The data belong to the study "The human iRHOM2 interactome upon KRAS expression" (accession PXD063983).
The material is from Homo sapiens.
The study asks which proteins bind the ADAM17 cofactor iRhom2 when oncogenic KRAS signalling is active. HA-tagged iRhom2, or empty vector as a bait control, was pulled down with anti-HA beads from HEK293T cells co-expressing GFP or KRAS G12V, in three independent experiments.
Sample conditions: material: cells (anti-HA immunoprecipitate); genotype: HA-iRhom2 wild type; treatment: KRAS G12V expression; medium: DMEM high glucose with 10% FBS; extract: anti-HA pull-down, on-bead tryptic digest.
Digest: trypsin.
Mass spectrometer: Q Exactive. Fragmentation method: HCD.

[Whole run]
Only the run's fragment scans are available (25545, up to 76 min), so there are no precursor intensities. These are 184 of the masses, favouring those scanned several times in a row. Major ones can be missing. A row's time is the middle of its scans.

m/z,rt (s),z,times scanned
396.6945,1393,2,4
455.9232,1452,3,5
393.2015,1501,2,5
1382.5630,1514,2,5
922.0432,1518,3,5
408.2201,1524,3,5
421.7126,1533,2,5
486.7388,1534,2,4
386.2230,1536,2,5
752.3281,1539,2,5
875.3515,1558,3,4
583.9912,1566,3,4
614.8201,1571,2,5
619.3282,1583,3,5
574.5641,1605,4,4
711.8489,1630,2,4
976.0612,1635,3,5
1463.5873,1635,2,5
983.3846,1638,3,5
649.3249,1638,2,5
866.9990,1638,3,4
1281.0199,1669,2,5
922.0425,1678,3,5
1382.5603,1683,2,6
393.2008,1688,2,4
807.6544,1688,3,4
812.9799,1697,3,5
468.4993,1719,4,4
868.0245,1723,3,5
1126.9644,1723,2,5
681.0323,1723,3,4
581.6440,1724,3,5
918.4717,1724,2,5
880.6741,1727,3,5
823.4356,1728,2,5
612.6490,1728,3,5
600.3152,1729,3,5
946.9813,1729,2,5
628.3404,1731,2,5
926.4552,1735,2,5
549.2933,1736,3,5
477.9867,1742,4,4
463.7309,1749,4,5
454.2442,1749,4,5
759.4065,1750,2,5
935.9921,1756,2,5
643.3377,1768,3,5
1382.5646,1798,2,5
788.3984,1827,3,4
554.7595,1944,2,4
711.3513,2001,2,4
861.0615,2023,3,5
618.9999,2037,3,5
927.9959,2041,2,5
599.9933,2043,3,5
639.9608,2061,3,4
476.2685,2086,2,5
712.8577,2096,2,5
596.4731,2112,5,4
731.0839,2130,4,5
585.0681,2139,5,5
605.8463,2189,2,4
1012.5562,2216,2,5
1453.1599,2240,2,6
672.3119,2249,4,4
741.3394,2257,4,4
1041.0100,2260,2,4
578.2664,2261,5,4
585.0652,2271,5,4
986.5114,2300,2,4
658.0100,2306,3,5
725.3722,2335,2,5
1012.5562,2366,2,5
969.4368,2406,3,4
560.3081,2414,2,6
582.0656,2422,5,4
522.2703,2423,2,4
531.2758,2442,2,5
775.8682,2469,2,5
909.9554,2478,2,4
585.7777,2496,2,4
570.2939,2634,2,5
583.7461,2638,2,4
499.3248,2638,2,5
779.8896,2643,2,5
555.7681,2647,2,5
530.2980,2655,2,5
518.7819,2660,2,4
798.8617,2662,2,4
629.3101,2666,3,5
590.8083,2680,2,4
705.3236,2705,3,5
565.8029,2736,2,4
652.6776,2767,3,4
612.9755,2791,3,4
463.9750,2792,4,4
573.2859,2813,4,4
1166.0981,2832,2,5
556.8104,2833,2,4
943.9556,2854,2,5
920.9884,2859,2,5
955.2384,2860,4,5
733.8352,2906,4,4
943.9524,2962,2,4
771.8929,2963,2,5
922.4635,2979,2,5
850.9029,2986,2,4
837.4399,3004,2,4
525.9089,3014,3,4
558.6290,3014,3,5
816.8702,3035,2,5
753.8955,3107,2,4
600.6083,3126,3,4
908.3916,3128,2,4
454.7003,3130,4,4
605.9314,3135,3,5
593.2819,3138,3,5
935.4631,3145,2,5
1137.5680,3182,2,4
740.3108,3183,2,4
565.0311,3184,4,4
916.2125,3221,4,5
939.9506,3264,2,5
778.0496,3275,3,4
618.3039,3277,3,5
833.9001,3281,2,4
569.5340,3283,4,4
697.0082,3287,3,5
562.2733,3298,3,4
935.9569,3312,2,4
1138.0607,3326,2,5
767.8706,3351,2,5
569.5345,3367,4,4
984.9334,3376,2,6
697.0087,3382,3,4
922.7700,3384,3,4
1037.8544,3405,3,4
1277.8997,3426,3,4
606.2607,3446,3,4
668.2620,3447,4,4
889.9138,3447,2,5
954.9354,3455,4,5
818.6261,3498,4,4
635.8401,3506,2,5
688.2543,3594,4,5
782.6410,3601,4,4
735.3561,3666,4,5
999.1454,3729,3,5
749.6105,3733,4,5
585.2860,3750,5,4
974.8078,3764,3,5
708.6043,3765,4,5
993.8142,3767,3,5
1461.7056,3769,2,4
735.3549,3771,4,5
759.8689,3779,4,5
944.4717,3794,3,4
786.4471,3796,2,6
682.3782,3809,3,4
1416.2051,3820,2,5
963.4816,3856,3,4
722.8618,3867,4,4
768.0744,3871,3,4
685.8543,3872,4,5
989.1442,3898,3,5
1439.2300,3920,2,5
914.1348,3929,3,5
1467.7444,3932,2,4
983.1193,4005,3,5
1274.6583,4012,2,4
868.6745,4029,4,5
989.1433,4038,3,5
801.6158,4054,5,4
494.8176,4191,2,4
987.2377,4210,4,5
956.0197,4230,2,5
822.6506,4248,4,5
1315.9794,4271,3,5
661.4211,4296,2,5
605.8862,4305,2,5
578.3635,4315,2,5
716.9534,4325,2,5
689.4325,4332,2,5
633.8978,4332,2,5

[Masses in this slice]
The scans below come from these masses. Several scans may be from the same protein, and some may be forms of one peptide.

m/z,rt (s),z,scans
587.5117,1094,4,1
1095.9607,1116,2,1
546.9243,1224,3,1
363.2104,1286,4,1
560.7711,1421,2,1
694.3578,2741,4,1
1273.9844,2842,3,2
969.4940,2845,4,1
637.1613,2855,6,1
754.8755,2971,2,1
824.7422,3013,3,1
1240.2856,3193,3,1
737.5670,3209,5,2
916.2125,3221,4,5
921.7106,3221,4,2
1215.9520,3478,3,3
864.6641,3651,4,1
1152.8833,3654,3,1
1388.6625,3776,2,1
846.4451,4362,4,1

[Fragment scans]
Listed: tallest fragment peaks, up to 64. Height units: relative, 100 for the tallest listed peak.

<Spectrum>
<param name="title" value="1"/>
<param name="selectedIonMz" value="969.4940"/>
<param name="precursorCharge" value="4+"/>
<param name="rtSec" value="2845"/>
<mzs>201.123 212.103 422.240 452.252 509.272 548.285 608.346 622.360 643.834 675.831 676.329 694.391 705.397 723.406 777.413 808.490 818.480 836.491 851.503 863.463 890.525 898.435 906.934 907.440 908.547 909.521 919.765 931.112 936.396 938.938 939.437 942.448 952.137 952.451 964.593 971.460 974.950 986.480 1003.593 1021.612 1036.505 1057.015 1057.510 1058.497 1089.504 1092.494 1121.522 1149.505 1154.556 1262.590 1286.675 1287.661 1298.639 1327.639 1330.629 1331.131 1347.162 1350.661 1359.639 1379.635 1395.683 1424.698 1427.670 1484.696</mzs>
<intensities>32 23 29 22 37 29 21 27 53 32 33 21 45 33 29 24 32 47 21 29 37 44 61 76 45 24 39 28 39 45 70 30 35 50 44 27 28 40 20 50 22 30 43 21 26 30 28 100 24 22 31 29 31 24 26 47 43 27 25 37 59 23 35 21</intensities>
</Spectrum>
Marked peaks: 777.413 = y6, 1350.661 = y11, 675.831 = y11^2+, 938.938 = y16^2+, 1330.629 = y23^2+, 919.765 = y24^3+, 1427.670 = y25^2+, 952.137 = y25^3+, 694.391 = b6, 1021.612 = b9, 608.346 = b11^2+, 986.480 = y8-17, 643.834 = y11-64^2+, 906.934 = y16-64^2+, 1395.683 = y25-64^2+, 890.525 = b8-18, 1003.593 = b9-18, 422.240 = internal-PPNL, 452.252 = internal-PPEK, 509.272 = internal-PPNLS, 622.360 = internal-PPNLSI, 676.329 = y11^2+ M+1, 907.440 = y16-64^2+ M+1, 939.437 = y16^2+ M+1, 1331.131 = y23^2+ M+1
Proposed sequence: K(cam)PPNLSITIPPPEKETQAPGEQDSM(ox)LPEGFQNRR
Match probability: 25%
Other candidates: (cam)-KPPNLSITIPPPEKETQAPGEQDSM(ox)LPEGFQNRR (confidence 10%)
These differ only in where the modification sits.
Source protein: Inactive rhomboid protein 2 (RHBDF2, Q6PJF5), if the peptide is right

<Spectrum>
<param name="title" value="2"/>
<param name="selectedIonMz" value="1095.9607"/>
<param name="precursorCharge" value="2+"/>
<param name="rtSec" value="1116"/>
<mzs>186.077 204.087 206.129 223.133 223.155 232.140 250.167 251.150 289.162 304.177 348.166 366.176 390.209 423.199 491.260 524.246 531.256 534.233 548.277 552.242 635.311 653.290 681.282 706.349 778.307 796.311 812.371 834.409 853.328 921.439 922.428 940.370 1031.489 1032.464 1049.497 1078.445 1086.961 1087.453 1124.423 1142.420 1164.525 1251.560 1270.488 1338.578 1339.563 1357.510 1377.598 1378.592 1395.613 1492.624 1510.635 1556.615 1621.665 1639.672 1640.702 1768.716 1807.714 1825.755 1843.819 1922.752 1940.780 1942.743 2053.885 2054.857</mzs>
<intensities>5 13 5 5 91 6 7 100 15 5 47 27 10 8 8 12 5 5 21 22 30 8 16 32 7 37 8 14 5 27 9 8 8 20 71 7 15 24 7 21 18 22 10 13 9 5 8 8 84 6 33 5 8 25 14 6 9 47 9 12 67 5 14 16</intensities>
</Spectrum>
Marked peaks: 232.140 = y2, 289.162 = y3, 390.209 = y4, 491.260 = y5, 548.277 = y6, 635.311 = y7, 706.349 = y8, 834.409 = y9, 921.439 = y10, 1049.497 = y11, 1164.525 = y12, 1251.560 = y13, 1338.578 = y14, 1395.613 = y15, 1510.635 = y16, 1639.672 = y17, 1768.716 = y18, 1825.755 = y19, 1940.780 = y20, 2053.885 = y21, 251.150 = b2, 366.176 = b3, 423.199 = b4, 552.242 = b5, 681.282 = b6, 796.311 = b7, 853.328 = b8, 940.370 = b9, 1142.420 = b11, 1270.488 = b12, 1357.510 = b13, 1556.615 = b15, 531.256 = y6-17, 1031.489 = y11-18, 1032.464 = y11-17, 1377.598 = y15-18, 1378.592 = y15-17, 1492.624 = y16-18, 1621.665 = y17-18, 1807.714 = y19-18, 1922.752 = y20-18, 348.166 = b3-18, 534.233 = b5-18, 778.307 = b7-18, 1124.423 = b11-18, 1942.743 = b20-17, 223.155 = a2, 524.246 = a5, 653.290 = a6, 1086.961 = parent-18^2+, 1087.453 = parent-17^2+
Proposed sequence: HLDGEEDGSSDQSQASGTTGGR
Match probability: 99%
Other candidates: none found
Source protein: Melanoma-associated antigen D2 (MAGED2, Q9UNF1)

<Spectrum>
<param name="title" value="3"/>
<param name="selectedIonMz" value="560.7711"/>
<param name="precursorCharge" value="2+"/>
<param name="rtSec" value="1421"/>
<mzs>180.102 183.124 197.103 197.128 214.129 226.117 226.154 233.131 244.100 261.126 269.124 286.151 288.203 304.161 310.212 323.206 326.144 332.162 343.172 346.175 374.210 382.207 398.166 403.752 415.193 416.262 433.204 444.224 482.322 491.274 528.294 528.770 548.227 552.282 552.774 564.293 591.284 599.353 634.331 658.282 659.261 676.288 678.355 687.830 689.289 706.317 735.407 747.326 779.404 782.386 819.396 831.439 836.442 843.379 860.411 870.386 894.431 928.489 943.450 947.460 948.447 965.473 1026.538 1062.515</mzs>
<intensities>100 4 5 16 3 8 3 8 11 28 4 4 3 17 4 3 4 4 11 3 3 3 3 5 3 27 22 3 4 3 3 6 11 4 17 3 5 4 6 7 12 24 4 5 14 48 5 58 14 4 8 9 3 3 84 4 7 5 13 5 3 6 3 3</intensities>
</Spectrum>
Marked peaks: 304.161 = y2, 433.204 = y3, 548.227 = y4, 676.288 = y5, 747.326 = y6, 860.411 = y7, 261.126 = b2, 374.210 = b3, 286.151 = y2-18, 415.193 = y3-18, 658.282 = y5-18, 659.261 = y5-17, 843.379 = y7-17, 943.450 = y8-64, 197.128 = b2-64, 310.212 = b3-64, 233.131 = a2, 528.770 = parent-64^2+, 332.162 = internal-M(ox)LA
Proposed sequence: LM(ox)LAQDEER
Match probability: 99%
Other candidates: none found
Source protein: Exportin-T (XPOT, O43592)
Looks chimeric with: RADTFDLQR, charge 2, m/z 561.29; its peaks: 343.172 = b3, 416.262 = y3, 591.284 = b5, 678.355 = y5, 706.317 = b6, 779.404 = y6, 819.396 = b7, 894.431 = y7, 947.460 = b8, 965.473 = y8

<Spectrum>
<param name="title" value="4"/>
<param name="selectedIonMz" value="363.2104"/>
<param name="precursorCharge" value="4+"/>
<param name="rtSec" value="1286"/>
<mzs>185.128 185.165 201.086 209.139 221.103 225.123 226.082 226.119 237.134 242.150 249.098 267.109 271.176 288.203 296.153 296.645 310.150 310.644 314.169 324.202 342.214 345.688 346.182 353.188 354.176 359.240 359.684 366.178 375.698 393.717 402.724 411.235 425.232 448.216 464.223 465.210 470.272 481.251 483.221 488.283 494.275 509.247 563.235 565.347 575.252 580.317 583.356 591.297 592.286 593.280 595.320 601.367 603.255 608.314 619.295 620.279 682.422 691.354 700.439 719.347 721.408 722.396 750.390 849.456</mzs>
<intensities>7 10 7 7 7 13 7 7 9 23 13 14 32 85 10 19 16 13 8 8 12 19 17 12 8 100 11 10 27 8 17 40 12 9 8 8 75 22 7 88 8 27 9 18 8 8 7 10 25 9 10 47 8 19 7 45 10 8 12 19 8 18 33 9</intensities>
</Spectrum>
Marked peaks: 288.203 = y2, 359.240 = y3, 488.283 = y4, 601.367 = y5, 700.439 = y6, 242.150 = b2, 750.390 = b6, 375.698 = b6^2+, 849.456 = b7, 425.232 = b7^2+, 271.176 = y2-17, 342.214 = y3-17, 470.272 = y4-18, 583.356 = y5-18, 682.422 = y6-18, 225.123 = b2-17, 595.320 = b5-18, 722.396 = a6, 185.128 = internal-AL, 201.086 = internal-EA, 209.139 = internal-HV-28, 237.134 = internal-HV, 249.098 = internal-EH-18, 267.109 = internal-EH, 314.169 = internal-IEA, 366.178 = internal-EHV, 494.275 = internal-KEHV, 509.247 = internal-NKEH
Proposed sequence: LQNKEHVIEALR
Match probability: 99%
Other candidates: none found
Source protein: Large ribosomal subunit protein uL16 (RPL10, P27635)

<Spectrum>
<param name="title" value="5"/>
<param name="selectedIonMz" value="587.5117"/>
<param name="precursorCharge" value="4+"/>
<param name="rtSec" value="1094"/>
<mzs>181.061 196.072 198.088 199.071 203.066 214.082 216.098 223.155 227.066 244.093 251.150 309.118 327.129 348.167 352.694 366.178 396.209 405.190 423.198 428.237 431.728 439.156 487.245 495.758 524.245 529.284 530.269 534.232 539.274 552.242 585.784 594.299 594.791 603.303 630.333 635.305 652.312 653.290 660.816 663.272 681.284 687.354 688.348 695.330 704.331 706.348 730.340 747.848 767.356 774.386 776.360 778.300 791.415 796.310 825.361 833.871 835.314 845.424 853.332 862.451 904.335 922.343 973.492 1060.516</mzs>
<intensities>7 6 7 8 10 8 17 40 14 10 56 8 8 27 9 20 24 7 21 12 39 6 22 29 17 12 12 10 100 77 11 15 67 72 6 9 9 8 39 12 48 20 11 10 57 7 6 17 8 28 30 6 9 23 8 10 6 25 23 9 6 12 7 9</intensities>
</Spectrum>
Against scan 2, this peptide measures about 156.11 Da heavier. Shared peaks include that scan's b2, b3, b4, b5, b6, b7 and b8. Moved by the same mass: scan 2's y7 to 791.415 (y8 here), y8 to 862.451 (y9 here).
Marked peaks: 352.694 = y7^2+, 791.415 = y8, 396.209 = y8^2+, 862.451 = y9, 431.728 = y9^2+, 495.758 = y10^2+, 539.274 = y11^2+, 603.303 = y12^2+, 660.816 = y13^2+, 704.331 = y14^2+, 747.848 = y15^2+, 776.360 = y16^2+, 833.871 = y17^2+, 251.150 = b2, 366.178 = b3, 423.198 = b4, 552.242 = b5, 681.284 = b6, 796.310 = b7, 853.332 = b8, 428.237 = y4-17, 529.284 = y5-17, 630.333 = y6-17, 687.354 = y7-17, 774.386 = y8-17, 845.424 = y9-17, 487.245 = y10-17^2+, 1060.516 = y11-17, 530.269 = y11-18^2+, 594.299 = y12-18^2+, 594.791 = y12-17^2+, 695.330 = y14-18^2+, 767.356 = y16-18^2+, 825.361 = y17-17^2+, 348.167 = b3-18, 405.190 = b4-18, 534.232 = b5-18, 663.272 = b6-18, 778.300 = b7-18, 223.155 = a2, 524.245 = a5, 653.290 = a6, 198.088 = internal-QS-18, 203.066 = internal-SD, 216.098 = internal-QS, 244.093 = internal-DQ
Proposed sequence: HLDGEEDGSSDQSQASGTTGGRR
Match probability: 99%
Other candidates: none found
Source protein: Melanoma-associated antigen D2 (MAGED2, Q9UNF1)

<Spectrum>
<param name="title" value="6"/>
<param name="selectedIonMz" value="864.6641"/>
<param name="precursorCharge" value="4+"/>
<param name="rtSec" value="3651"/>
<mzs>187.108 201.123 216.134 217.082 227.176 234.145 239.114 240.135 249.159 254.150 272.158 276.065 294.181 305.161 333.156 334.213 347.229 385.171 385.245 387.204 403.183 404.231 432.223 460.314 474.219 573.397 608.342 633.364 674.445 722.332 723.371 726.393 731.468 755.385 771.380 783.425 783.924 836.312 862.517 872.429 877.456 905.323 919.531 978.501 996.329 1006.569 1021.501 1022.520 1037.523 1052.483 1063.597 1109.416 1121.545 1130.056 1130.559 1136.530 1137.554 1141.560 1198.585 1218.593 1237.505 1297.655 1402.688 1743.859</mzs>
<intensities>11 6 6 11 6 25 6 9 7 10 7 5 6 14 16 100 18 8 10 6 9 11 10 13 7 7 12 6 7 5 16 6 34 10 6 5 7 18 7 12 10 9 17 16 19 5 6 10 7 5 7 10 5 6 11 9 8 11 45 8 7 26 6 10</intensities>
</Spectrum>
Marked peaks: 234.145 = y2, 347.229 = y3, 460.314 = y4, 573.397 = y5, 674.445 = y6, 731.468 = y7, 862.517 = y8, 919.531 = y9, 1006.569 = y10, 1063.597 = y11, 474.219 = b4, 836.312 = b7, 996.329 = b8, 1109.416 = b9, 1237.505 = b10, 216.134 = y2-18, 240.135 = b2-18, 333.156 = internal-QGF, 385.245 = internal-GTLL
Proposed sequence: KESESC(cam)DC(cam)LQGFQLTHSLGGGTGSGMGTLLISK
Match probability: 90%
Other candidates: none found
Source protein: Tubulin beta-2A chain (TUBB2A, Q13885) (or a close relative)

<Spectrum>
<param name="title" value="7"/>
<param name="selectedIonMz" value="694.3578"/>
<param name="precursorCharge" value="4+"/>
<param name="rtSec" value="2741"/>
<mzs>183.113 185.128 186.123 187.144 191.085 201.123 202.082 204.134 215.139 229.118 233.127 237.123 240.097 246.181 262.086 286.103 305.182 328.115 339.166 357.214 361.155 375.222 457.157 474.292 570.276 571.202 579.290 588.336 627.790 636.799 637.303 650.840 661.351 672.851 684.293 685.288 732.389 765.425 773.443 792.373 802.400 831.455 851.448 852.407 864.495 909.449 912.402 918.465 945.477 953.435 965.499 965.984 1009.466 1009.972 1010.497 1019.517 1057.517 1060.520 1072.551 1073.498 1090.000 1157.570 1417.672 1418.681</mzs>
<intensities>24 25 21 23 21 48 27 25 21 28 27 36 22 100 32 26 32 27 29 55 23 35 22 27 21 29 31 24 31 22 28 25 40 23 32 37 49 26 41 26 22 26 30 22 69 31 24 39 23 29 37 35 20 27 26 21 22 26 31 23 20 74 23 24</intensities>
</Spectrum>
Marked peaks: 246.181 = y2, 375.222 = y3, 474.292 = y4, 945.477 = y8, 1060.520 = y9, 1157.570 = y10, 579.290 = y10^2+, 1417.672 = y12, 851.448 = y14^2+, 965.499 = y16^2+, 357.214 = y3-18, 570.276 = y10-18^2+, 328.115 = internal-PDD, 361.155 = internal-M(ox)NV, 457.157 = internal-PDDE, 571.202 = internal-PDDEN, 1418.681 = y12 M+1
Proposed sequence: VALSNM(ox)NVIDRKPYPDDENLVEVK
Match probability: 90%
Other candidates: none found
Source protein: Puromycin-sensitive aminopeptidase (NPEPPS, P55786) (or a close relative)

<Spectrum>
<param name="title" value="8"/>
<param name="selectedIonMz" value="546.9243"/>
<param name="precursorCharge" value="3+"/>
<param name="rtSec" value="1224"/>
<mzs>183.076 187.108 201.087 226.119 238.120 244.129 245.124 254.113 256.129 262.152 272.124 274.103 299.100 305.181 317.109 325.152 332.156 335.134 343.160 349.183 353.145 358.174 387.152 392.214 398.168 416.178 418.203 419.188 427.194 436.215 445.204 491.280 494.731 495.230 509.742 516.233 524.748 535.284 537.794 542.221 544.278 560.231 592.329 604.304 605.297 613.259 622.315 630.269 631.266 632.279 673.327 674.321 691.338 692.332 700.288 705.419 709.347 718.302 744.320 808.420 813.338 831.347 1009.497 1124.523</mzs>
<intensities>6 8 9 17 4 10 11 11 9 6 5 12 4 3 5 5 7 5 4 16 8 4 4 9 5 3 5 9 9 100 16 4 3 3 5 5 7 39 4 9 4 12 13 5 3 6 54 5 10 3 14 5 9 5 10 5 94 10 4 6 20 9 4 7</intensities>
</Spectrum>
Marked peaks: 262.152 = y2, 349.183 = y3, 436.215 = y4, 535.284 = y5, 622.315 = y6, 709.347 = y7, 808.420 = y8, 1009.497 = y11, 516.233 = b5, 744.320 = b8, 831.347 = b9, 416.178 = b9^2+, 245.124 = y2-17, 332.156 = y3-17, 418.203 = y4-18, 419.188 = y4-17, 604.304 = y6-18, 605.297 = y6-17, 691.338 = y7-18, 692.332 = y7-17, 613.259 = b6-17, 813.338 = b9-18, 187.108 = internal-SV, 226.119 = internal-GSV-18, 244.129 = internal-GSV, 274.103 = internal-SAD, 358.174 = internal-ADK(carb), 445.204 = internal-SADK(carb)
Proposed sequence: ASADK(carb)NGGSVSSVSSSR
Match probability: 50%
Other candidates: (carb)-ASADKNGGSVSSVSSSR (confidence 35%)
These differ only in where the modification sits.
Source protein: Inactive rhomboid protein 2 (RHBDF2, Q6PJF5)

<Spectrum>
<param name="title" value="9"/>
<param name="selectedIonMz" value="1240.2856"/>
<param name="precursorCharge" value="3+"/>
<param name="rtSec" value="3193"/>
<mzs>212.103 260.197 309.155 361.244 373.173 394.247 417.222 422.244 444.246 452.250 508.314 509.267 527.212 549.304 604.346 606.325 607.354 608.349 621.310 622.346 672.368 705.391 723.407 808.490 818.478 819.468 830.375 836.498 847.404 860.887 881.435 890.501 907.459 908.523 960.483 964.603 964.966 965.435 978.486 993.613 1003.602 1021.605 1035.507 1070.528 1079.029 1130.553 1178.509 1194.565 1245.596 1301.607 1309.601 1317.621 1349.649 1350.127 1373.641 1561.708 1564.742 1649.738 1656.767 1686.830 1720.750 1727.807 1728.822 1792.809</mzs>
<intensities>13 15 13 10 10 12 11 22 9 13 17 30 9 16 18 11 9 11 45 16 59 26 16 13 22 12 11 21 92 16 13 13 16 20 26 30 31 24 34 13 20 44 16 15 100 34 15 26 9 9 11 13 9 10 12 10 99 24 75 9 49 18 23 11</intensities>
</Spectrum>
Marked peaks: 417.222 = y3, 621.310 = y5, 847.404 = y7, 960.483 = y8, 1194.565 = y10, 1309.601 = y11, 1720.750 = y15, 860.887 = y15^2+, 1349.649 = y24^2+, 607.354 = b5, 908.523 = b8, 1021.605 = b9, 608.349 = b11^2+, 830.375 = y7-17, 1130.553 = y10-64, 1373.641 = y12-64, 1656.767 = y15-64, 1727.807 = y16-64, 1317.621 = y24-64^2+, 890.501 = b8-18, 1003.602 = b9-18, 993.613 = a9, 309.155 = internal-PPN, 452.250 = internal-PPEK, 527.212 = internal-PGEQD, 549.304 = internal-PPPEK, 1728.822 = y16-64 M+1
Proposed sequence: K(cam)PPNLSITIPPPEKETQAPGEQDSM(ox)LPEGFQNR
Match probability: 30%
Other candidates: none found
Source protein: Inactive rhomboid protein 2 (RHBDF2, Q6PJF5), if the peptide is right

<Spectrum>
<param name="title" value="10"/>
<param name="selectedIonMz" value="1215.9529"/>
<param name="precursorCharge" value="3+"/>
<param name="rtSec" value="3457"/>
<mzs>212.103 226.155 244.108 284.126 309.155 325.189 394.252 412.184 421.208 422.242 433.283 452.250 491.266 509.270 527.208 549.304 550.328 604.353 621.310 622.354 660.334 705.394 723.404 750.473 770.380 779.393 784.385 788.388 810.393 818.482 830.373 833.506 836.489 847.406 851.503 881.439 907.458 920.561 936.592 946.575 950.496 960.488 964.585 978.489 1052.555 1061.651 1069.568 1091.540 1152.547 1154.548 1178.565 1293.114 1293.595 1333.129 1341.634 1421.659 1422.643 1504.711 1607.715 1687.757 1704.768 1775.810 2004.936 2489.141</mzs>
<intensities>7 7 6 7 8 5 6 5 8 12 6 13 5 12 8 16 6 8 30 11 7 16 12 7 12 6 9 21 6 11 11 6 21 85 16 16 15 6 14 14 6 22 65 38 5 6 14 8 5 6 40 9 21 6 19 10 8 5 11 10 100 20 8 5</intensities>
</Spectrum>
Marked peaks: 621.310 = y5, 847.406 = y7, 960.488 = y8, 1091.540 = y9, 1178.565 = y10, 1293.595 = y11, 1421.659 = y12, 1607.715 = y14, 1704.768 = y15, 1775.810 = y16, 2004.936 = y18, 1293.114 = y23^2+, 1341.634 = y24^2+, 226.155 = b2, 550.328 = b5, 851.503 = b8, 964.585 = b9, 1061.651 = b10, 830.373 = y7-17, 1687.757 = y15-17, 1333.129 = y24-17^2+, 946.575 = b9-18, 936.592 = a9, 212.103 = internal-PN, 284.126 = internal-PGE, 309.155 = internal-PPN, 325.189 = internal-PNL, 412.184 = internal-PGEQ, 421.208 = internal-PPPE, 422.242 = internal-PPNL, 452.250 = internal-PPEK, 509.270 = internal-PPNLS, 527.208 = internal-PGEQD, 549.304 = internal-PPPEK, 622.354 = internal-PPNLSI
Proposed sequence: KPPNLSITIPPPEKETQAPGEQDSMLPEGFQNR
Match probability: 99%
Other candidates: none found
Source protein: Inactive rhomboid protein 2 (RHBDF2, Q6PJF5)

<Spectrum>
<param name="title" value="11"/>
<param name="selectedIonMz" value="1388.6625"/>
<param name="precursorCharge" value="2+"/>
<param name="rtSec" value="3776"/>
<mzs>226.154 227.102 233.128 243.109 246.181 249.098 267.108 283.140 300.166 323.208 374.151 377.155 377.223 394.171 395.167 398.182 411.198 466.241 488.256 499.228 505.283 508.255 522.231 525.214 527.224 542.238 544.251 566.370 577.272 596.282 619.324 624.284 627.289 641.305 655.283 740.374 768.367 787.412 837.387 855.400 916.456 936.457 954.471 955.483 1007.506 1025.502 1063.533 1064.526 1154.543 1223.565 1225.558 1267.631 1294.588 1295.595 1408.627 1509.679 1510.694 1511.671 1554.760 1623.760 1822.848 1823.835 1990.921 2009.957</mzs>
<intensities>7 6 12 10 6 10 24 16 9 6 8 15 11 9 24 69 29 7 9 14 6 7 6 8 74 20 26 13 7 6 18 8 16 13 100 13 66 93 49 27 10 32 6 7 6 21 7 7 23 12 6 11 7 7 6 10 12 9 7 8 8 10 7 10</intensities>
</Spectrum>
Marked peaks: 246.181 = y2, 377.223 = y3, 505.283 = y4, 619.324 = y5, 787.412 = y7, 916.456 = y8, 1063.533 = y9, 1223.565 = y10, 1294.588 = y11, 1408.627 = y12, 1509.679 = y13, 1822.848 = y16, 398.182 = b3, 527.224 = b4, 655.283 = b5, 768.367 = b6, 855.400 = b7, 954.471 = b8, 1025.502 = b9, 1154.543 = b10, 1267.631 = b11, 488.256 = y4-17, 1990.921 = y18-18, 837.387 = b7-18, 936.457 = b8-18, 233.128 = a2, 499.228 = a4, 627.289 = a5, 740.374 = a6, 227.102 = internal-EP, 243.109 = internal-NQ, 249.098 = internal-HE-18, 267.108 = internal-HE, 283.140 = internal-PAN, 374.151 = internal-NQM, 377.155 = internal-HEQ-18, 395.167 = internal-HEQ, 411.198 = internal-PANQ, 508.255 = internal-HEQL, 542.238 = internal-PANQM, 641.305 = internal-PANQMV, 955.483 = b8 M+1, 1295.595 = y11 M+1, 1510.694 = y13 M+1
Proposed sequence: (+26)-AYHEQLSVAEITNAC(cam)FEPANQMVK
Match probability: 90%
Other candidates: none found
Source protein: Tubulin alpha-1B chain (TUBA1B, P68363) (or a close relative)

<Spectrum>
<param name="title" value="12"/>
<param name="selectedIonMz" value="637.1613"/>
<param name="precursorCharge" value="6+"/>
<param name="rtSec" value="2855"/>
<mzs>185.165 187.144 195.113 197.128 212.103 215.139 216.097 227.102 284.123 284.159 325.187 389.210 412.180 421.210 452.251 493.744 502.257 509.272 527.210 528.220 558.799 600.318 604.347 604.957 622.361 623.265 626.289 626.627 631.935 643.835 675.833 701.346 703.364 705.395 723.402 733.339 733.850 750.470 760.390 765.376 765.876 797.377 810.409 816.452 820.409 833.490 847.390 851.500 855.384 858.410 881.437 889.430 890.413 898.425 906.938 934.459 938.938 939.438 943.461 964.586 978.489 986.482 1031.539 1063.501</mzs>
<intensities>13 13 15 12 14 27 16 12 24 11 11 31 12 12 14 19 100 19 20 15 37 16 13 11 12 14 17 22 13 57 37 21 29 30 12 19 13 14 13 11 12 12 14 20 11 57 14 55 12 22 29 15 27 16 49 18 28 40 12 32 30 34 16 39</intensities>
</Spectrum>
Marked peaks: 389.210 = y6^2+, 502.257 = y8^2+, 558.799 = y9^2+, 675.833 = y11^2+, 797.377 = y13^2+, 890.413 = y15^2+, 938.938 = y16^2+, 626.289 = y16^3+, 851.500 = b8, 964.586 = b9, 703.364 = y5-17, 760.390 = y6-17, 889.430 = y7-17, 986.482 = y8-17, 493.744 = y8-17^2+, 643.835 = y11-64^2+, 765.376 = y13-64^2+, 858.410 = y15-64^2+, 906.938 = y16-64^2+, 833.490 = b8-18, 284.123 = internal-PGE, 325.187 = internal-PNL, 412.180 = internal-PGEQ, 421.210 = internal-PPPE, 452.251 = internal-PPEK, 509.272 = internal-PPNLS, 527.210 = internal-PGEQD, 622.361 = internal-PPNLSI, 626.627 = y16^3+ M+1, 765.876 = y13-64^2+ M+1, 939.438 = y16^2+ M+1
Proposed sequence: KPPNLSITIPPPEKETQAPGEQDSM(ox)LPEGFQNRR
Match probability: 90%
Other candidates: none found
Source protein: Inactive rhomboid protein 2 (RHBDF2, Q6PJF5)

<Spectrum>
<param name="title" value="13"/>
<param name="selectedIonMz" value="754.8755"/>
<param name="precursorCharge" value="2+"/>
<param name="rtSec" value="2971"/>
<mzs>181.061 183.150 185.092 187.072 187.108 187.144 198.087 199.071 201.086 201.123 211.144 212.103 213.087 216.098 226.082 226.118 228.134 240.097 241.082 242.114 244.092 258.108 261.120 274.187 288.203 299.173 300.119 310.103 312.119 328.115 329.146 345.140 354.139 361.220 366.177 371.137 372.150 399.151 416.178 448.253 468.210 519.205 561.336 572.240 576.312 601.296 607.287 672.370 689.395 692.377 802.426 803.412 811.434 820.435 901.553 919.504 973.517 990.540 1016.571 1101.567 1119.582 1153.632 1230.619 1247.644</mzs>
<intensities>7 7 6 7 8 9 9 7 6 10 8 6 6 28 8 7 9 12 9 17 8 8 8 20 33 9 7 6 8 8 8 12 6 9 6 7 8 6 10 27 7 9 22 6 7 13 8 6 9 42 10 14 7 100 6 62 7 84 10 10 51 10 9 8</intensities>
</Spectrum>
Marked peaks: 274.187 = y2, 361.220 = y3, 448.253 = y4, 561.336 = y5, 692.377 = y6, 820.435 = y7, 919.504 = y8, 990.540 = y9, 1119.582 = y10, 1247.644 = y11, 519.205 = b5, 802.426 = y7-18, 803.412 = y7-17, 973.517 = y9-17, 1101.567 = y10-18, 1230.619 = y11-17, 244.092 = b3-18, 372.150 = b4-18, 187.108 = internal-SV, 198.087 = internal-SQ-18, 201.086 = internal-EA, 201.123 = internal-LS, 216.098 = internal-SQ, 228.134 = internal-VQ, 240.097 = internal-QE-18, 258.108 = internal-QE, 299.173 = internal-AVQ, 329.146 = internal-QEA, 345.140 = internal-SQE, 416.178 = internal-SQEA
Proposed sequence: SSSQEAVQMLSSVR
Match probability: 99%
Other candidates: none found
Source protein: Tetratricopeptide repeat protein 27 (TTC27, Q6P3X3)

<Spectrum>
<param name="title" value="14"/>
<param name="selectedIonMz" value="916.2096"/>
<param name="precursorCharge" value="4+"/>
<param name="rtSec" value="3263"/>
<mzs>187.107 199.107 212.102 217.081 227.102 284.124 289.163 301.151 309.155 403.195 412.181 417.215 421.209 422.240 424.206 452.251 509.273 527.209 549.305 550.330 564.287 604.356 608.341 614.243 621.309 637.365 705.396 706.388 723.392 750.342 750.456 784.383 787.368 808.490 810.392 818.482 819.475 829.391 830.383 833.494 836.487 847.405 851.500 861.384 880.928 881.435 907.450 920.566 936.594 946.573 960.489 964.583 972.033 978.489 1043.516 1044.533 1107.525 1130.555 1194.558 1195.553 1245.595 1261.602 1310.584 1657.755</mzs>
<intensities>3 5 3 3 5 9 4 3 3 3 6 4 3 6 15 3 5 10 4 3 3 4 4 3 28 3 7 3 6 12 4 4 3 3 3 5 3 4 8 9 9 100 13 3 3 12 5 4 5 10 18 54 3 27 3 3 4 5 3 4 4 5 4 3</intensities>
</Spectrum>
Compared with scan 10, this peptide measures about 15.97 Da heavier. Recurring here: scan 10's b5, b8, b9, y5, y7 and y8. Shifted by that mass: scan 10's y9 to 1107.525, y10 to 1194.558.
Marked peaks: 289.163 = y2, 417.215 = y3, 564.287 = y4, 621.309 = y5, 847.405 = y7, 424.206 = y7^2+, 960.489 = y8, 1107.525 = y9, 1194.558 = y10, 550.330 = b5, 637.365 = b6, 750.456 = b7, 851.500 = b8, 964.583 = b9, 829.391 = y7-18, 830.383 = y7-17, 1130.555 = y10-64, 833.494 = b8-18, 946.573 = b9-18, 199.107 = internal-PE-28, 212.102 = internal-PN, 227.102 = internal-PE, 284.124 = internal-PGE, 301.151 = internal-TQA, 309.155 = internal-PPN, 412.181 = internal-PGEQ, 421.209 = internal-PPPE, 422.240 = internal-PPNL, 452.251 = internal-PPEK, 509.273 = internal-PPNLS, 527.209 = internal-PGEQD, 549.305 = internal-PPPEK, 614.243 = internal-PGEQDS, 1195.553 = y10 M+1
Proposed sequence: KPPNLSITIPPPEKETQAPGEQDSM(ox)LPEGFQNR
Match probability: 90%
Other candidates: none found
Source protein: Inactive rhomboid protein 2 (RHBDF2, Q6PJF5)

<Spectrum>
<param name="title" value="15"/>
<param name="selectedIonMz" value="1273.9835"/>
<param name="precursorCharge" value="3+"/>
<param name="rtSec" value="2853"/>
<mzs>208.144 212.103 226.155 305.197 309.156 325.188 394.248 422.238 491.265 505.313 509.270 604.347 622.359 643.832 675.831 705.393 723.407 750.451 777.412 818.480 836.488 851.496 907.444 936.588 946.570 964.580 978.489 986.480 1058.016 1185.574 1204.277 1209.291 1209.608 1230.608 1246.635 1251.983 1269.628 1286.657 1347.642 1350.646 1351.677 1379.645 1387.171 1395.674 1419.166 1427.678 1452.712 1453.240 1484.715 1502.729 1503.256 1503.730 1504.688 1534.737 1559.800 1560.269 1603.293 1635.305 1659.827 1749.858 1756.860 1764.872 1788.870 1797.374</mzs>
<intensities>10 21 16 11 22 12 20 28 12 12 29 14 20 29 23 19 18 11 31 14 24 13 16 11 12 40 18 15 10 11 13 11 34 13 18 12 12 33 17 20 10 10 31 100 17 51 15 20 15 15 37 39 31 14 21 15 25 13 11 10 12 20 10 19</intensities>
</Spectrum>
Marked peaks: 777.412 = y6, 1350.646 = y11, 675.831 = y11^2+, 1427.678 = y25^2+, 1534.737 = y27^2+, 1230.608 = y33^3+, 226.155 = b2, 750.451 = b7, 851.496 = b8, 964.580 = b9, 1351.677 = b25^2+, 986.480 = y8-17, 1286.657 = y11-64, 643.832 = y11-64^2+, 1395.674 = y25-64^2+, 1419.166 = y25-17^2+, 208.144 = b2-18, 305.197 = b3-18, 946.570 = b9-18, 1269.628 = b24-17^2+, 936.588 = a9, 1251.983 = parent-64^3+, 309.156 = internal-PPN, 325.188 = internal-PNL, 422.238 = internal-PPNL, 509.270 = internal-PPNLS, 622.359 = internal-PPNLSI
Proposed sequence: KPPNLSITIPPPEKETQAPGEQDSM(ox)LPEGFQNRR selected as M+2
Match probability: 55%
Other candidates: none found
Source protein: Inactive rhomboid protein 2 (RHBDF2, Q6PJF5), if the peptide is right

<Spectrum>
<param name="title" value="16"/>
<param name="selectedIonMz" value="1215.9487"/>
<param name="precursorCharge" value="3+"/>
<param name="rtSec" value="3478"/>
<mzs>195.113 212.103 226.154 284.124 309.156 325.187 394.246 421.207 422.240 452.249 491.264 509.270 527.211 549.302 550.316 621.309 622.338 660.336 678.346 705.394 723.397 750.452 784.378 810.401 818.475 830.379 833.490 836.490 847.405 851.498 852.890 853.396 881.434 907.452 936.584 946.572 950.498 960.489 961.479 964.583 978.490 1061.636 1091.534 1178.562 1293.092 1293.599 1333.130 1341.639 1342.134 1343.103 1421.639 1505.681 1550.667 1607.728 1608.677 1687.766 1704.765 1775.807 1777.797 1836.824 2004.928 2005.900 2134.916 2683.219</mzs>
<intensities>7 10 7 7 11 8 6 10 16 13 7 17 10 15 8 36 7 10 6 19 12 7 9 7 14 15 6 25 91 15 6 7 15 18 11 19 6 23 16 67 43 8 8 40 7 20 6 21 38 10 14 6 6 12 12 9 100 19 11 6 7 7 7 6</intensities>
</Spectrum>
The same precursor as scan 10 and at about the same time. Recurring here: that scan's y11, y12, y14, y15, y16, y18, y23^2+ and y24^2+.
Marked peaks: 621.309 = y5, 847.405 = y7, 960.489 = y8, 1091.534 = y9, 1178.562 = y10, 1293.599 = y11, 1421.639 = y12, 1550.667 = y13, 1607.728 = y14, 1704.765 = y15, 852.890 = y15^2+, 1775.807 = y16, 2004.928 = y18, 1293.092 = y23^2+, 1341.639 = y24^2+, 226.154 = b2, 750.452 = b7, 851.498 = b8, 964.583 = b9, 1061.636 = b10, 830.379 = y7-17, 1687.766 = y15-17, 1333.130 = y24-17^2+, 833.490 = b8-18, 946.572 = b9-18, 936.584 = a9, 195.113 = internal-PP, 212.103 = internal-PN, 284.124 = internal-PGE, 309.156 = internal-PPN, 325.187 = internal-PNL, 421.207 = internal-PPPE, 422.240 = internal-PPNL, 452.249 = internal-PPEK, 509.270 = internal-PPNLS, 527.211 = internal-PGEQD, 549.302 = internal-PPPEK, 678.346 = internal-PPPEKE, 853.396 = y15^2+ M+1, 1342.134 = y24^2+ M+1
Proposed sequence: KPPNLSITIPPPEKETQAPGEQDSMLPEGFQNR
Match probability: 99%
Other candidates: none found
Source protein: Inactive rhomboid protein 2 (RHBDF2, Q6PJF5)

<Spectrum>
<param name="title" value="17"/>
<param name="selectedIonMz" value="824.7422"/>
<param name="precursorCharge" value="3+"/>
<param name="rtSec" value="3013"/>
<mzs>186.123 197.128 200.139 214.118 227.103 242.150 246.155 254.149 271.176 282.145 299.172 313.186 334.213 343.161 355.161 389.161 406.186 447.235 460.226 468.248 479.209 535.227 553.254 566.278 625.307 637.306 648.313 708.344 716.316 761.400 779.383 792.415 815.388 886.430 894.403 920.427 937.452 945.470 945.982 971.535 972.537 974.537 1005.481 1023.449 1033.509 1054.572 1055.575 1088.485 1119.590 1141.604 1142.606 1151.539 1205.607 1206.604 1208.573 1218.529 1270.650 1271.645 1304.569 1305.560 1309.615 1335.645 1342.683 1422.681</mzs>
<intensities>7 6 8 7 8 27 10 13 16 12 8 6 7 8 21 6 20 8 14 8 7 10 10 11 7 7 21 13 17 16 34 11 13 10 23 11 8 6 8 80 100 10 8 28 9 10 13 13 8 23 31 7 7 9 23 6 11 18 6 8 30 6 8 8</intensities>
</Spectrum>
Marked peaks: 246.155 = y2, 637.306 = y5, 708.344 = y6, 779.383 = y7, 894.403 = y8, 1023.449 = y9, 1151.539 = y10, 1208.573 = y11, 1309.615 = y12, 1422.681 = y13, 945.470 = y17^2+, 299.172 = b2, 937.452 = b7, 1005.481 = y18-17^2+, 282.145 = b2-17, 566.278 = b4-17, 920.427 = b7-17, 460.226 = b7-18^2+, 1033.509 = b8-17, 271.176 = a2, 355.161 = internal-PEQ, 468.248 = internal-PEQL
Proposed sequence: (cam)-QLFHPEQLITGKEDAANNYAR
Match probability: 25%
Other candidates: QLFH(cam)PEQLITGKEDAANNYAR (confidence 10%)
These differ only in where the modification sits.
Source protein: Tubulin alpha-1B chain (TUBA1B, P68363) (or a close relative), if the peptide is right

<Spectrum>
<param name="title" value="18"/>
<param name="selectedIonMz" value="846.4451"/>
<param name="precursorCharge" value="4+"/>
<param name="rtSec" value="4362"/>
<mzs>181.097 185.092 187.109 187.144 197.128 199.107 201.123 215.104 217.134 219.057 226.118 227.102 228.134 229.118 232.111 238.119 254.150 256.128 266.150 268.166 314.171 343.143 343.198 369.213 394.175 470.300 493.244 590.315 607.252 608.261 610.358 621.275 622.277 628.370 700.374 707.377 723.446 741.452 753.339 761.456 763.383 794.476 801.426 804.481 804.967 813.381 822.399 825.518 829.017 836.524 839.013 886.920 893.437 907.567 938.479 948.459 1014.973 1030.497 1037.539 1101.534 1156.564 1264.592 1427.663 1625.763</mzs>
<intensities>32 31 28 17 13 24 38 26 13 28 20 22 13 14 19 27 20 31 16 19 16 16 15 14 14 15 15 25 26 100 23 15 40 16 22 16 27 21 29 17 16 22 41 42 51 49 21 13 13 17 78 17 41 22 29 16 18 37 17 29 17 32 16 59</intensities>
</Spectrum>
Marked peaks: 493.244 = y4, 707.377 = y6, 822.399 = y7, 893.437 = y8, 1030.497 = y9, 1101.534 = y10, 1264.592 = y11, 1427.663 = y12, 1625.763 = y14, 813.381 = y14^2+, 886.920 = y15^2+, 628.370 = b7, 741.452 = b8, 238.119 = y4-18^2+, 254.150 = b3-18, 610.358 = b7-18, 723.446 = b8-18, 836.524 = b9-18, 907.567 = b10-18, 256.128 = internal-GPT, 343.198 = internal-GTLA
Proposed sequence: LGTLATALLAFPSVGPTFPTYYAHADTLC(cam)SVK
Match probability: 90%
Other candidates: none found
Source protein: Midasin (MDN1, Q9NU22)

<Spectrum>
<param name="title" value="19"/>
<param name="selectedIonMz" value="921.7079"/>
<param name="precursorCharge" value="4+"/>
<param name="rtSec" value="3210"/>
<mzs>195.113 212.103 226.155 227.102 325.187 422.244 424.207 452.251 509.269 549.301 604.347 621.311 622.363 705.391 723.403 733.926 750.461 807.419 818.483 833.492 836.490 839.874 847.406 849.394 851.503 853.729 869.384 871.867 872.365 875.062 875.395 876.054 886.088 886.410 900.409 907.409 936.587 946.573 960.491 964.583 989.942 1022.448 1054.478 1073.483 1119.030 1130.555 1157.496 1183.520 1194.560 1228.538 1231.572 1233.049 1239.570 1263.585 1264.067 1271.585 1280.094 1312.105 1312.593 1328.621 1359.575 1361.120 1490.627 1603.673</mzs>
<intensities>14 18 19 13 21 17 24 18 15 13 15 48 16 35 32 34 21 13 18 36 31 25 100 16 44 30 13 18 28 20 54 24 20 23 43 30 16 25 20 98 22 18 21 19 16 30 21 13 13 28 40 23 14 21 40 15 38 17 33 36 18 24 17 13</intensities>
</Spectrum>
Marked peaks: 621.311 = y5, 847.406 = y7, 424.207 = y7^2+, 960.491 = y8, 1194.560 = y10, 871.867 = y15^2+, 875.062 = y23^3+, 226.155 = b2, 851.503 = b8, 964.583 = b9, 1130.555 = y10-64, 839.874 = y15-64^2+, 833.492 = b8-18, 946.573 = b9-18, 936.587 = a9, 325.187 = internal-PNL, 452.251 = internal-PPEK, 509.269 = internal-PPNLS, 549.301 = internal-PPPEK, 872.365 = y15^2+ M+1, 875.395 = y23^3+ M+1
Proposed sequence: KPPNLSITIPPPEKETQAPGEQDSM(ox)LPEGFQNR plus a sodium ion in place of a proton (+21.982 Da), site not determined
Match probability: 40%
Other candidates: none found
Source protein: Inactive rhomboid protein 2 (RHBDF2, Q6PJF5), if the peptide is right

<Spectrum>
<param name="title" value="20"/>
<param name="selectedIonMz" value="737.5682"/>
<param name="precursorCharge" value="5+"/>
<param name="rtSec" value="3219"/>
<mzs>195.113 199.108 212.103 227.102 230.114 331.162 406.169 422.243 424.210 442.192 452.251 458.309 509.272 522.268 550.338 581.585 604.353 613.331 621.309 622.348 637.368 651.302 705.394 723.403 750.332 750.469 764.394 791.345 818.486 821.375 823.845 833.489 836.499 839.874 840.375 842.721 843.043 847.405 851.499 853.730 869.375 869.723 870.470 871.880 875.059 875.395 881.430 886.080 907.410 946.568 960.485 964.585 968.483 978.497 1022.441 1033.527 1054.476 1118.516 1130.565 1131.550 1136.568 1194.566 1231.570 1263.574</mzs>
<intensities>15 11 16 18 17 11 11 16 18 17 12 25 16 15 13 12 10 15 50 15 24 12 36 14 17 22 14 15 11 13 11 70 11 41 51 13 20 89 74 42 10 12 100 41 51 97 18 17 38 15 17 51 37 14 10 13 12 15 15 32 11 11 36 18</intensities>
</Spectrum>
Marked peaks: 621.309 = y5, 847.405 = y7, 424.210 = y7^2+, 960.485 = y8, 1194.566 = y10, 871.880 = y15^2+, 907.410 = y16^2+, 1263.574 = y22^2+, 842.721 = y22^3+, 875.059 = y23^3+, 550.338 = b5, 637.368 = b6, 851.499 = b8, 964.585 = b9, 1130.565 = y10-64, 839.874 = y15-64^2+, 875.395 = y16-64^2+, 1231.570 = y22-64^2+, 833.489 = b8-18, 946.568 = b9-18, 422.243 = internal-PPNL, 452.251 = internal-PPEK, 509.272 = internal-PPNLS, 840.375 = y15-64^2+ M+1
Proposed sequence: KPPNLSITIPPPEKETQAPGEQDSM(ox)LPEGFQNR with a sodium ion in place of a proton (+21.982 Da); the site is not settled
Match probability: 40%
Other candidates: none found
Source protein: Inactive rhomboid protein 2 (RHBDF2, Q6PJF5), if the peptide is right

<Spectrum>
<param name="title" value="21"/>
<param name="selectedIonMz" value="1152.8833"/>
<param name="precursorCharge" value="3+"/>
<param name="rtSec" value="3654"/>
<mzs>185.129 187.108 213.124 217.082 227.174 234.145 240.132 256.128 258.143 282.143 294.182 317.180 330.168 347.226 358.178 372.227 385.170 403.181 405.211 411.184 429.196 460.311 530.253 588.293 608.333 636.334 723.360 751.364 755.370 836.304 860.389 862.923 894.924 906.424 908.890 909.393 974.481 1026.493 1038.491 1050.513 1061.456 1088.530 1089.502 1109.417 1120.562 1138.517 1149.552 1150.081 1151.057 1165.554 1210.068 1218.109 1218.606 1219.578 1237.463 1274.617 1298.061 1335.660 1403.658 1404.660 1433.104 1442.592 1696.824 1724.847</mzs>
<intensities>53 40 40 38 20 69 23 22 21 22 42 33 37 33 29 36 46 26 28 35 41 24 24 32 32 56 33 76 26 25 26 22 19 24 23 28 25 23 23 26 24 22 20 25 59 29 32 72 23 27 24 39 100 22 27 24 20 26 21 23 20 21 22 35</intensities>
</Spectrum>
Marked peaks: 234.145 = y2, 347.226 = y3, 460.311 = y4, 258.143 = b2, 836.304 = b7, 1109.417 = b9, 1237.463 = b10, 240.132 = b2-18, 1433.104 = b28-18^2+, 317.180 = a3
Proposed sequence: KESESC(cam)DC(cam)LQGFQLTHSLGGGTGSGMGTLLISK selected as M+1
Match probability: 65%
Other candidates: KESESC(cam)DC(cam)LQGFQ(deam)LTHSLGGGTGSGMGTLLISK (confidence 20%)
Deamidation and a 13C precursor both add about 1 Da.
Source protein: Tubulin beta-2A chain (TUBB2A, Q13885) (or a close relative)

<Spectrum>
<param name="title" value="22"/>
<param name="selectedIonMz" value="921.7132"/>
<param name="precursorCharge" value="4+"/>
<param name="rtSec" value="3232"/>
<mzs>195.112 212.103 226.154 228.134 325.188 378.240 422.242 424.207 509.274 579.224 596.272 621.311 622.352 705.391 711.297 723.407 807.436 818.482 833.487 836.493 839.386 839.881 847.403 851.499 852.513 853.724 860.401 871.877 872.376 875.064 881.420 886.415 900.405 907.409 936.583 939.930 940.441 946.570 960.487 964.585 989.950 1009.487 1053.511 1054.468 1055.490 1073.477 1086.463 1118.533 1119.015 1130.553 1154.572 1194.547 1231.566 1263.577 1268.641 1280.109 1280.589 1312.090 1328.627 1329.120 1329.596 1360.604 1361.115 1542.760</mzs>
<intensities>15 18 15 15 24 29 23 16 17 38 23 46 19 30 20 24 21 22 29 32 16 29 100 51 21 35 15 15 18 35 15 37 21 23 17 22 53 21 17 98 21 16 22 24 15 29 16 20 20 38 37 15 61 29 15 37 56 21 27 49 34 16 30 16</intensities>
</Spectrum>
Marked peaks: 621.311 = y5, 847.403 = y7, 424.207 = y7^2+, 960.487 = y8, 1194.547 = y10, 871.877 = y15^2+, 907.409 = y16^2+, 1086.463 = y19^2+, 1263.577 = y22^2+, 1312.090 = y23^2+, 875.064 = y23^3+, 1360.604 = y24^2+, 226.154 = b2, 851.499 = b8, 964.585 = b9, 1130.553 = y10-64, 839.881 = y15-64^2+, 1054.468 = y19-64^2+, 1231.566 = y22-64^2+, 833.487 = b8-18, 946.570 = b9-18, 936.583 = a9, 325.188 = internal-PNL, 422.242 = internal-PPNL, 509.274 = internal-PPNLS, 622.352 = internal-PPNLSI, 872.376 = y15^2+ M+1, 1361.115 = y24^2+ M+1
Proposed sequence: KPPNLSITIPPPEKETQAPGEQDSM(ox)LPEGFQNR and a sodium ion in place of a proton (+21.982 Da), position not fixed by the fragments
Match probability: 40%
Other candidates: none found
Source protein: Inactive rhomboid protein 2 (RHBDF2, Q6PJF5), if the peptide is right

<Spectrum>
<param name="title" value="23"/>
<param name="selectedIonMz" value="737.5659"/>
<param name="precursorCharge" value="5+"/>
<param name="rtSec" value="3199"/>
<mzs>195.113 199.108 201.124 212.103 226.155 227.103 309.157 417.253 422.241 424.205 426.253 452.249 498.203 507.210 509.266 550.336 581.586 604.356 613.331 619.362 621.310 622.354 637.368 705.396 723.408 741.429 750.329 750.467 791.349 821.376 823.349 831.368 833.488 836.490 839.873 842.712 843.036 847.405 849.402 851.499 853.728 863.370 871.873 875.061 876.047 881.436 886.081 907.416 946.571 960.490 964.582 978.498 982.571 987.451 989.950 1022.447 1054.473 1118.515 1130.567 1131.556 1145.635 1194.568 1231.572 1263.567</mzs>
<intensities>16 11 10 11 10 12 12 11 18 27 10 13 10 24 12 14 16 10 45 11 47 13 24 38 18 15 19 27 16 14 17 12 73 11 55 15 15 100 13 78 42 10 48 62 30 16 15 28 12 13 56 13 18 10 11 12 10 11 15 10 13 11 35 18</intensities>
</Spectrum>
Marked peaks: 621.310 = y5, 847.405 = y7, 424.205 = y7^2+, 960.490 = y8, 1194.568 = y10, 823.349 = y14^2+, 871.873 = y15^2+, 1263.567 = y22^2+, 842.712 = y22^3+, 875.061 = y23^3+, 907.416 = y24^3+, 226.155 = b2, 550.336 = b5, 637.368 = b6, 851.499 = b8, 426.253 = b8^2+, 964.582 = b9, 791.349 = y14-64^2+, 839.873 = y15-64^2+, 863.370 = y15-17^2+, 619.362 = b6-18, 833.488 = b8-18, 417.253 = b8-18^2+, 946.571 = b9-18, 195.113 = internal-PP, 199.108 = internal-PE-28, 201.124 = internal-LS, 212.103 = internal-PN, 227.103 = internal-PE, 309.157 = internal-PPN, 422.241 = internal-PPNL, 452.249 = internal-PPEK, 622.354 = internal-PPNLSI
Proposed sequence: KPPNLSITIPPPEKETQAPGEQDSM(ox)LPEGFQNR, carrying a sodium ion in place of a proton (+21.982 Da) at an undetermined site
Match probability: 40%
Other candidates: none found
Source protein: Inactive rhomboid protein 2 (RHBDF2, Q6PJF5), if the peptide is right

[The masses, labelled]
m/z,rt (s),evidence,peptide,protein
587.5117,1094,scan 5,HLDGEEDGSSDQSQASGTTGGRR,MAGED2
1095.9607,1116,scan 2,HLDGEEDGSSDQSQASGTTGGR,MAGED2
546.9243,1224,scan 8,ASADK(carb)NGGSVSSVSSSR (site uncertain),RHBDF2
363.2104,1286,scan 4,LQNKEHVIEALR,RPL10
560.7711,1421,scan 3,LM(ox)LAQDEER,XPOT
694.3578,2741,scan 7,VALSNM(ox)NVIDRKPYPDDENLVEVK,NPEPPS (or a close relative)
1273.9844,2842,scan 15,KPPNLSITIPPPEKETQAPGEQDSM(ox)LPEGFQNRR selected as M+2 (uncertain),"RHBDF2, if the peptide is right"
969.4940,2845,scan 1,K(cam)PPNLSITIPPPEKETQAPGEQDSM(ox)LPEGFQNRR (only a guess),"RHBDF2, if the peptide is right"
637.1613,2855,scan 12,KPPNLSITIPPPEKETQAPGEQDSM(ox)LPEGFQNRR,RHBDF2
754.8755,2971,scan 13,SSSQEAVQMLSSVR,TTC27
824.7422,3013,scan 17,(cam)-QLFHPEQLITGKEDAANNYAR (only a guess),"TUBA1B (or a close relative), if the peptide is right"
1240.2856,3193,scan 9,K(cam)PPNLSITIPPPEKETQAPGEQDSM(ox)LPEGFQNR (only a guess),"RHBDF2, if the peptide is right"
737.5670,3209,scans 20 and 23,KPPNLSITIPPPEKETQAPGEQDSM(ox)LPEGFQNR with a sodium ion in place of a proton (+21.982 Da); the site is not settled (only a guess),"RHBDF2, if the peptide is right"
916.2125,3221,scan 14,KPPNLSITIPPPEKETQAPGEQDSM(ox)LPEGFQNR,RHBDF2
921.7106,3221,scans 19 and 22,KPPNLSITIPPPEKETQAPGEQDSM(ox)LPEGFQNR + a sodium ion in place of a proton (+21.982 Da) (site open) (only a guess),"RHBDF2, if the peptide is right"
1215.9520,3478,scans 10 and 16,KPPNLSITIPPPEKETQAPGEQDSMLPEGFQNR,RHBDF2
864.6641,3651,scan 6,KESESC(cam)DC(cam)LQGFQLTHSLGGGTGSGMGTLLISK,TUBB2A (or a close relative)
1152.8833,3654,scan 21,KESESC(cam)DC(cam)LQGFQLTHSLGGGTGSGMGTLLISK selected as M+1 (uncertain),TUBB2A (or a close relative)
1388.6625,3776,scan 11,(+26)-AYHEQLSVAEITNAC(cam)FEPANQMVK,TUBA1B (or a close relative)
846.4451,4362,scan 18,LGTLATALLAFPSVGPTFPTYYAHADTLC(cam)SVK,MDN1

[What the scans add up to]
- Scans 2 and 5: 2 peptides of Melanoma-associated antigen D2 (MAGED2, Q9UNF1). These scans cover residues 182-204 of its 606 residues.
- Scans 8, 10, 12, 14 and 16: 3 peptides of Inactive rhomboid protein 2 (RHBDF2, Q6PJF5). These scans cover residues 2-18 and 23-56 of its 856 residues. Scans 1, 9, 15, 19, 20, 22 and 23 may belong here too.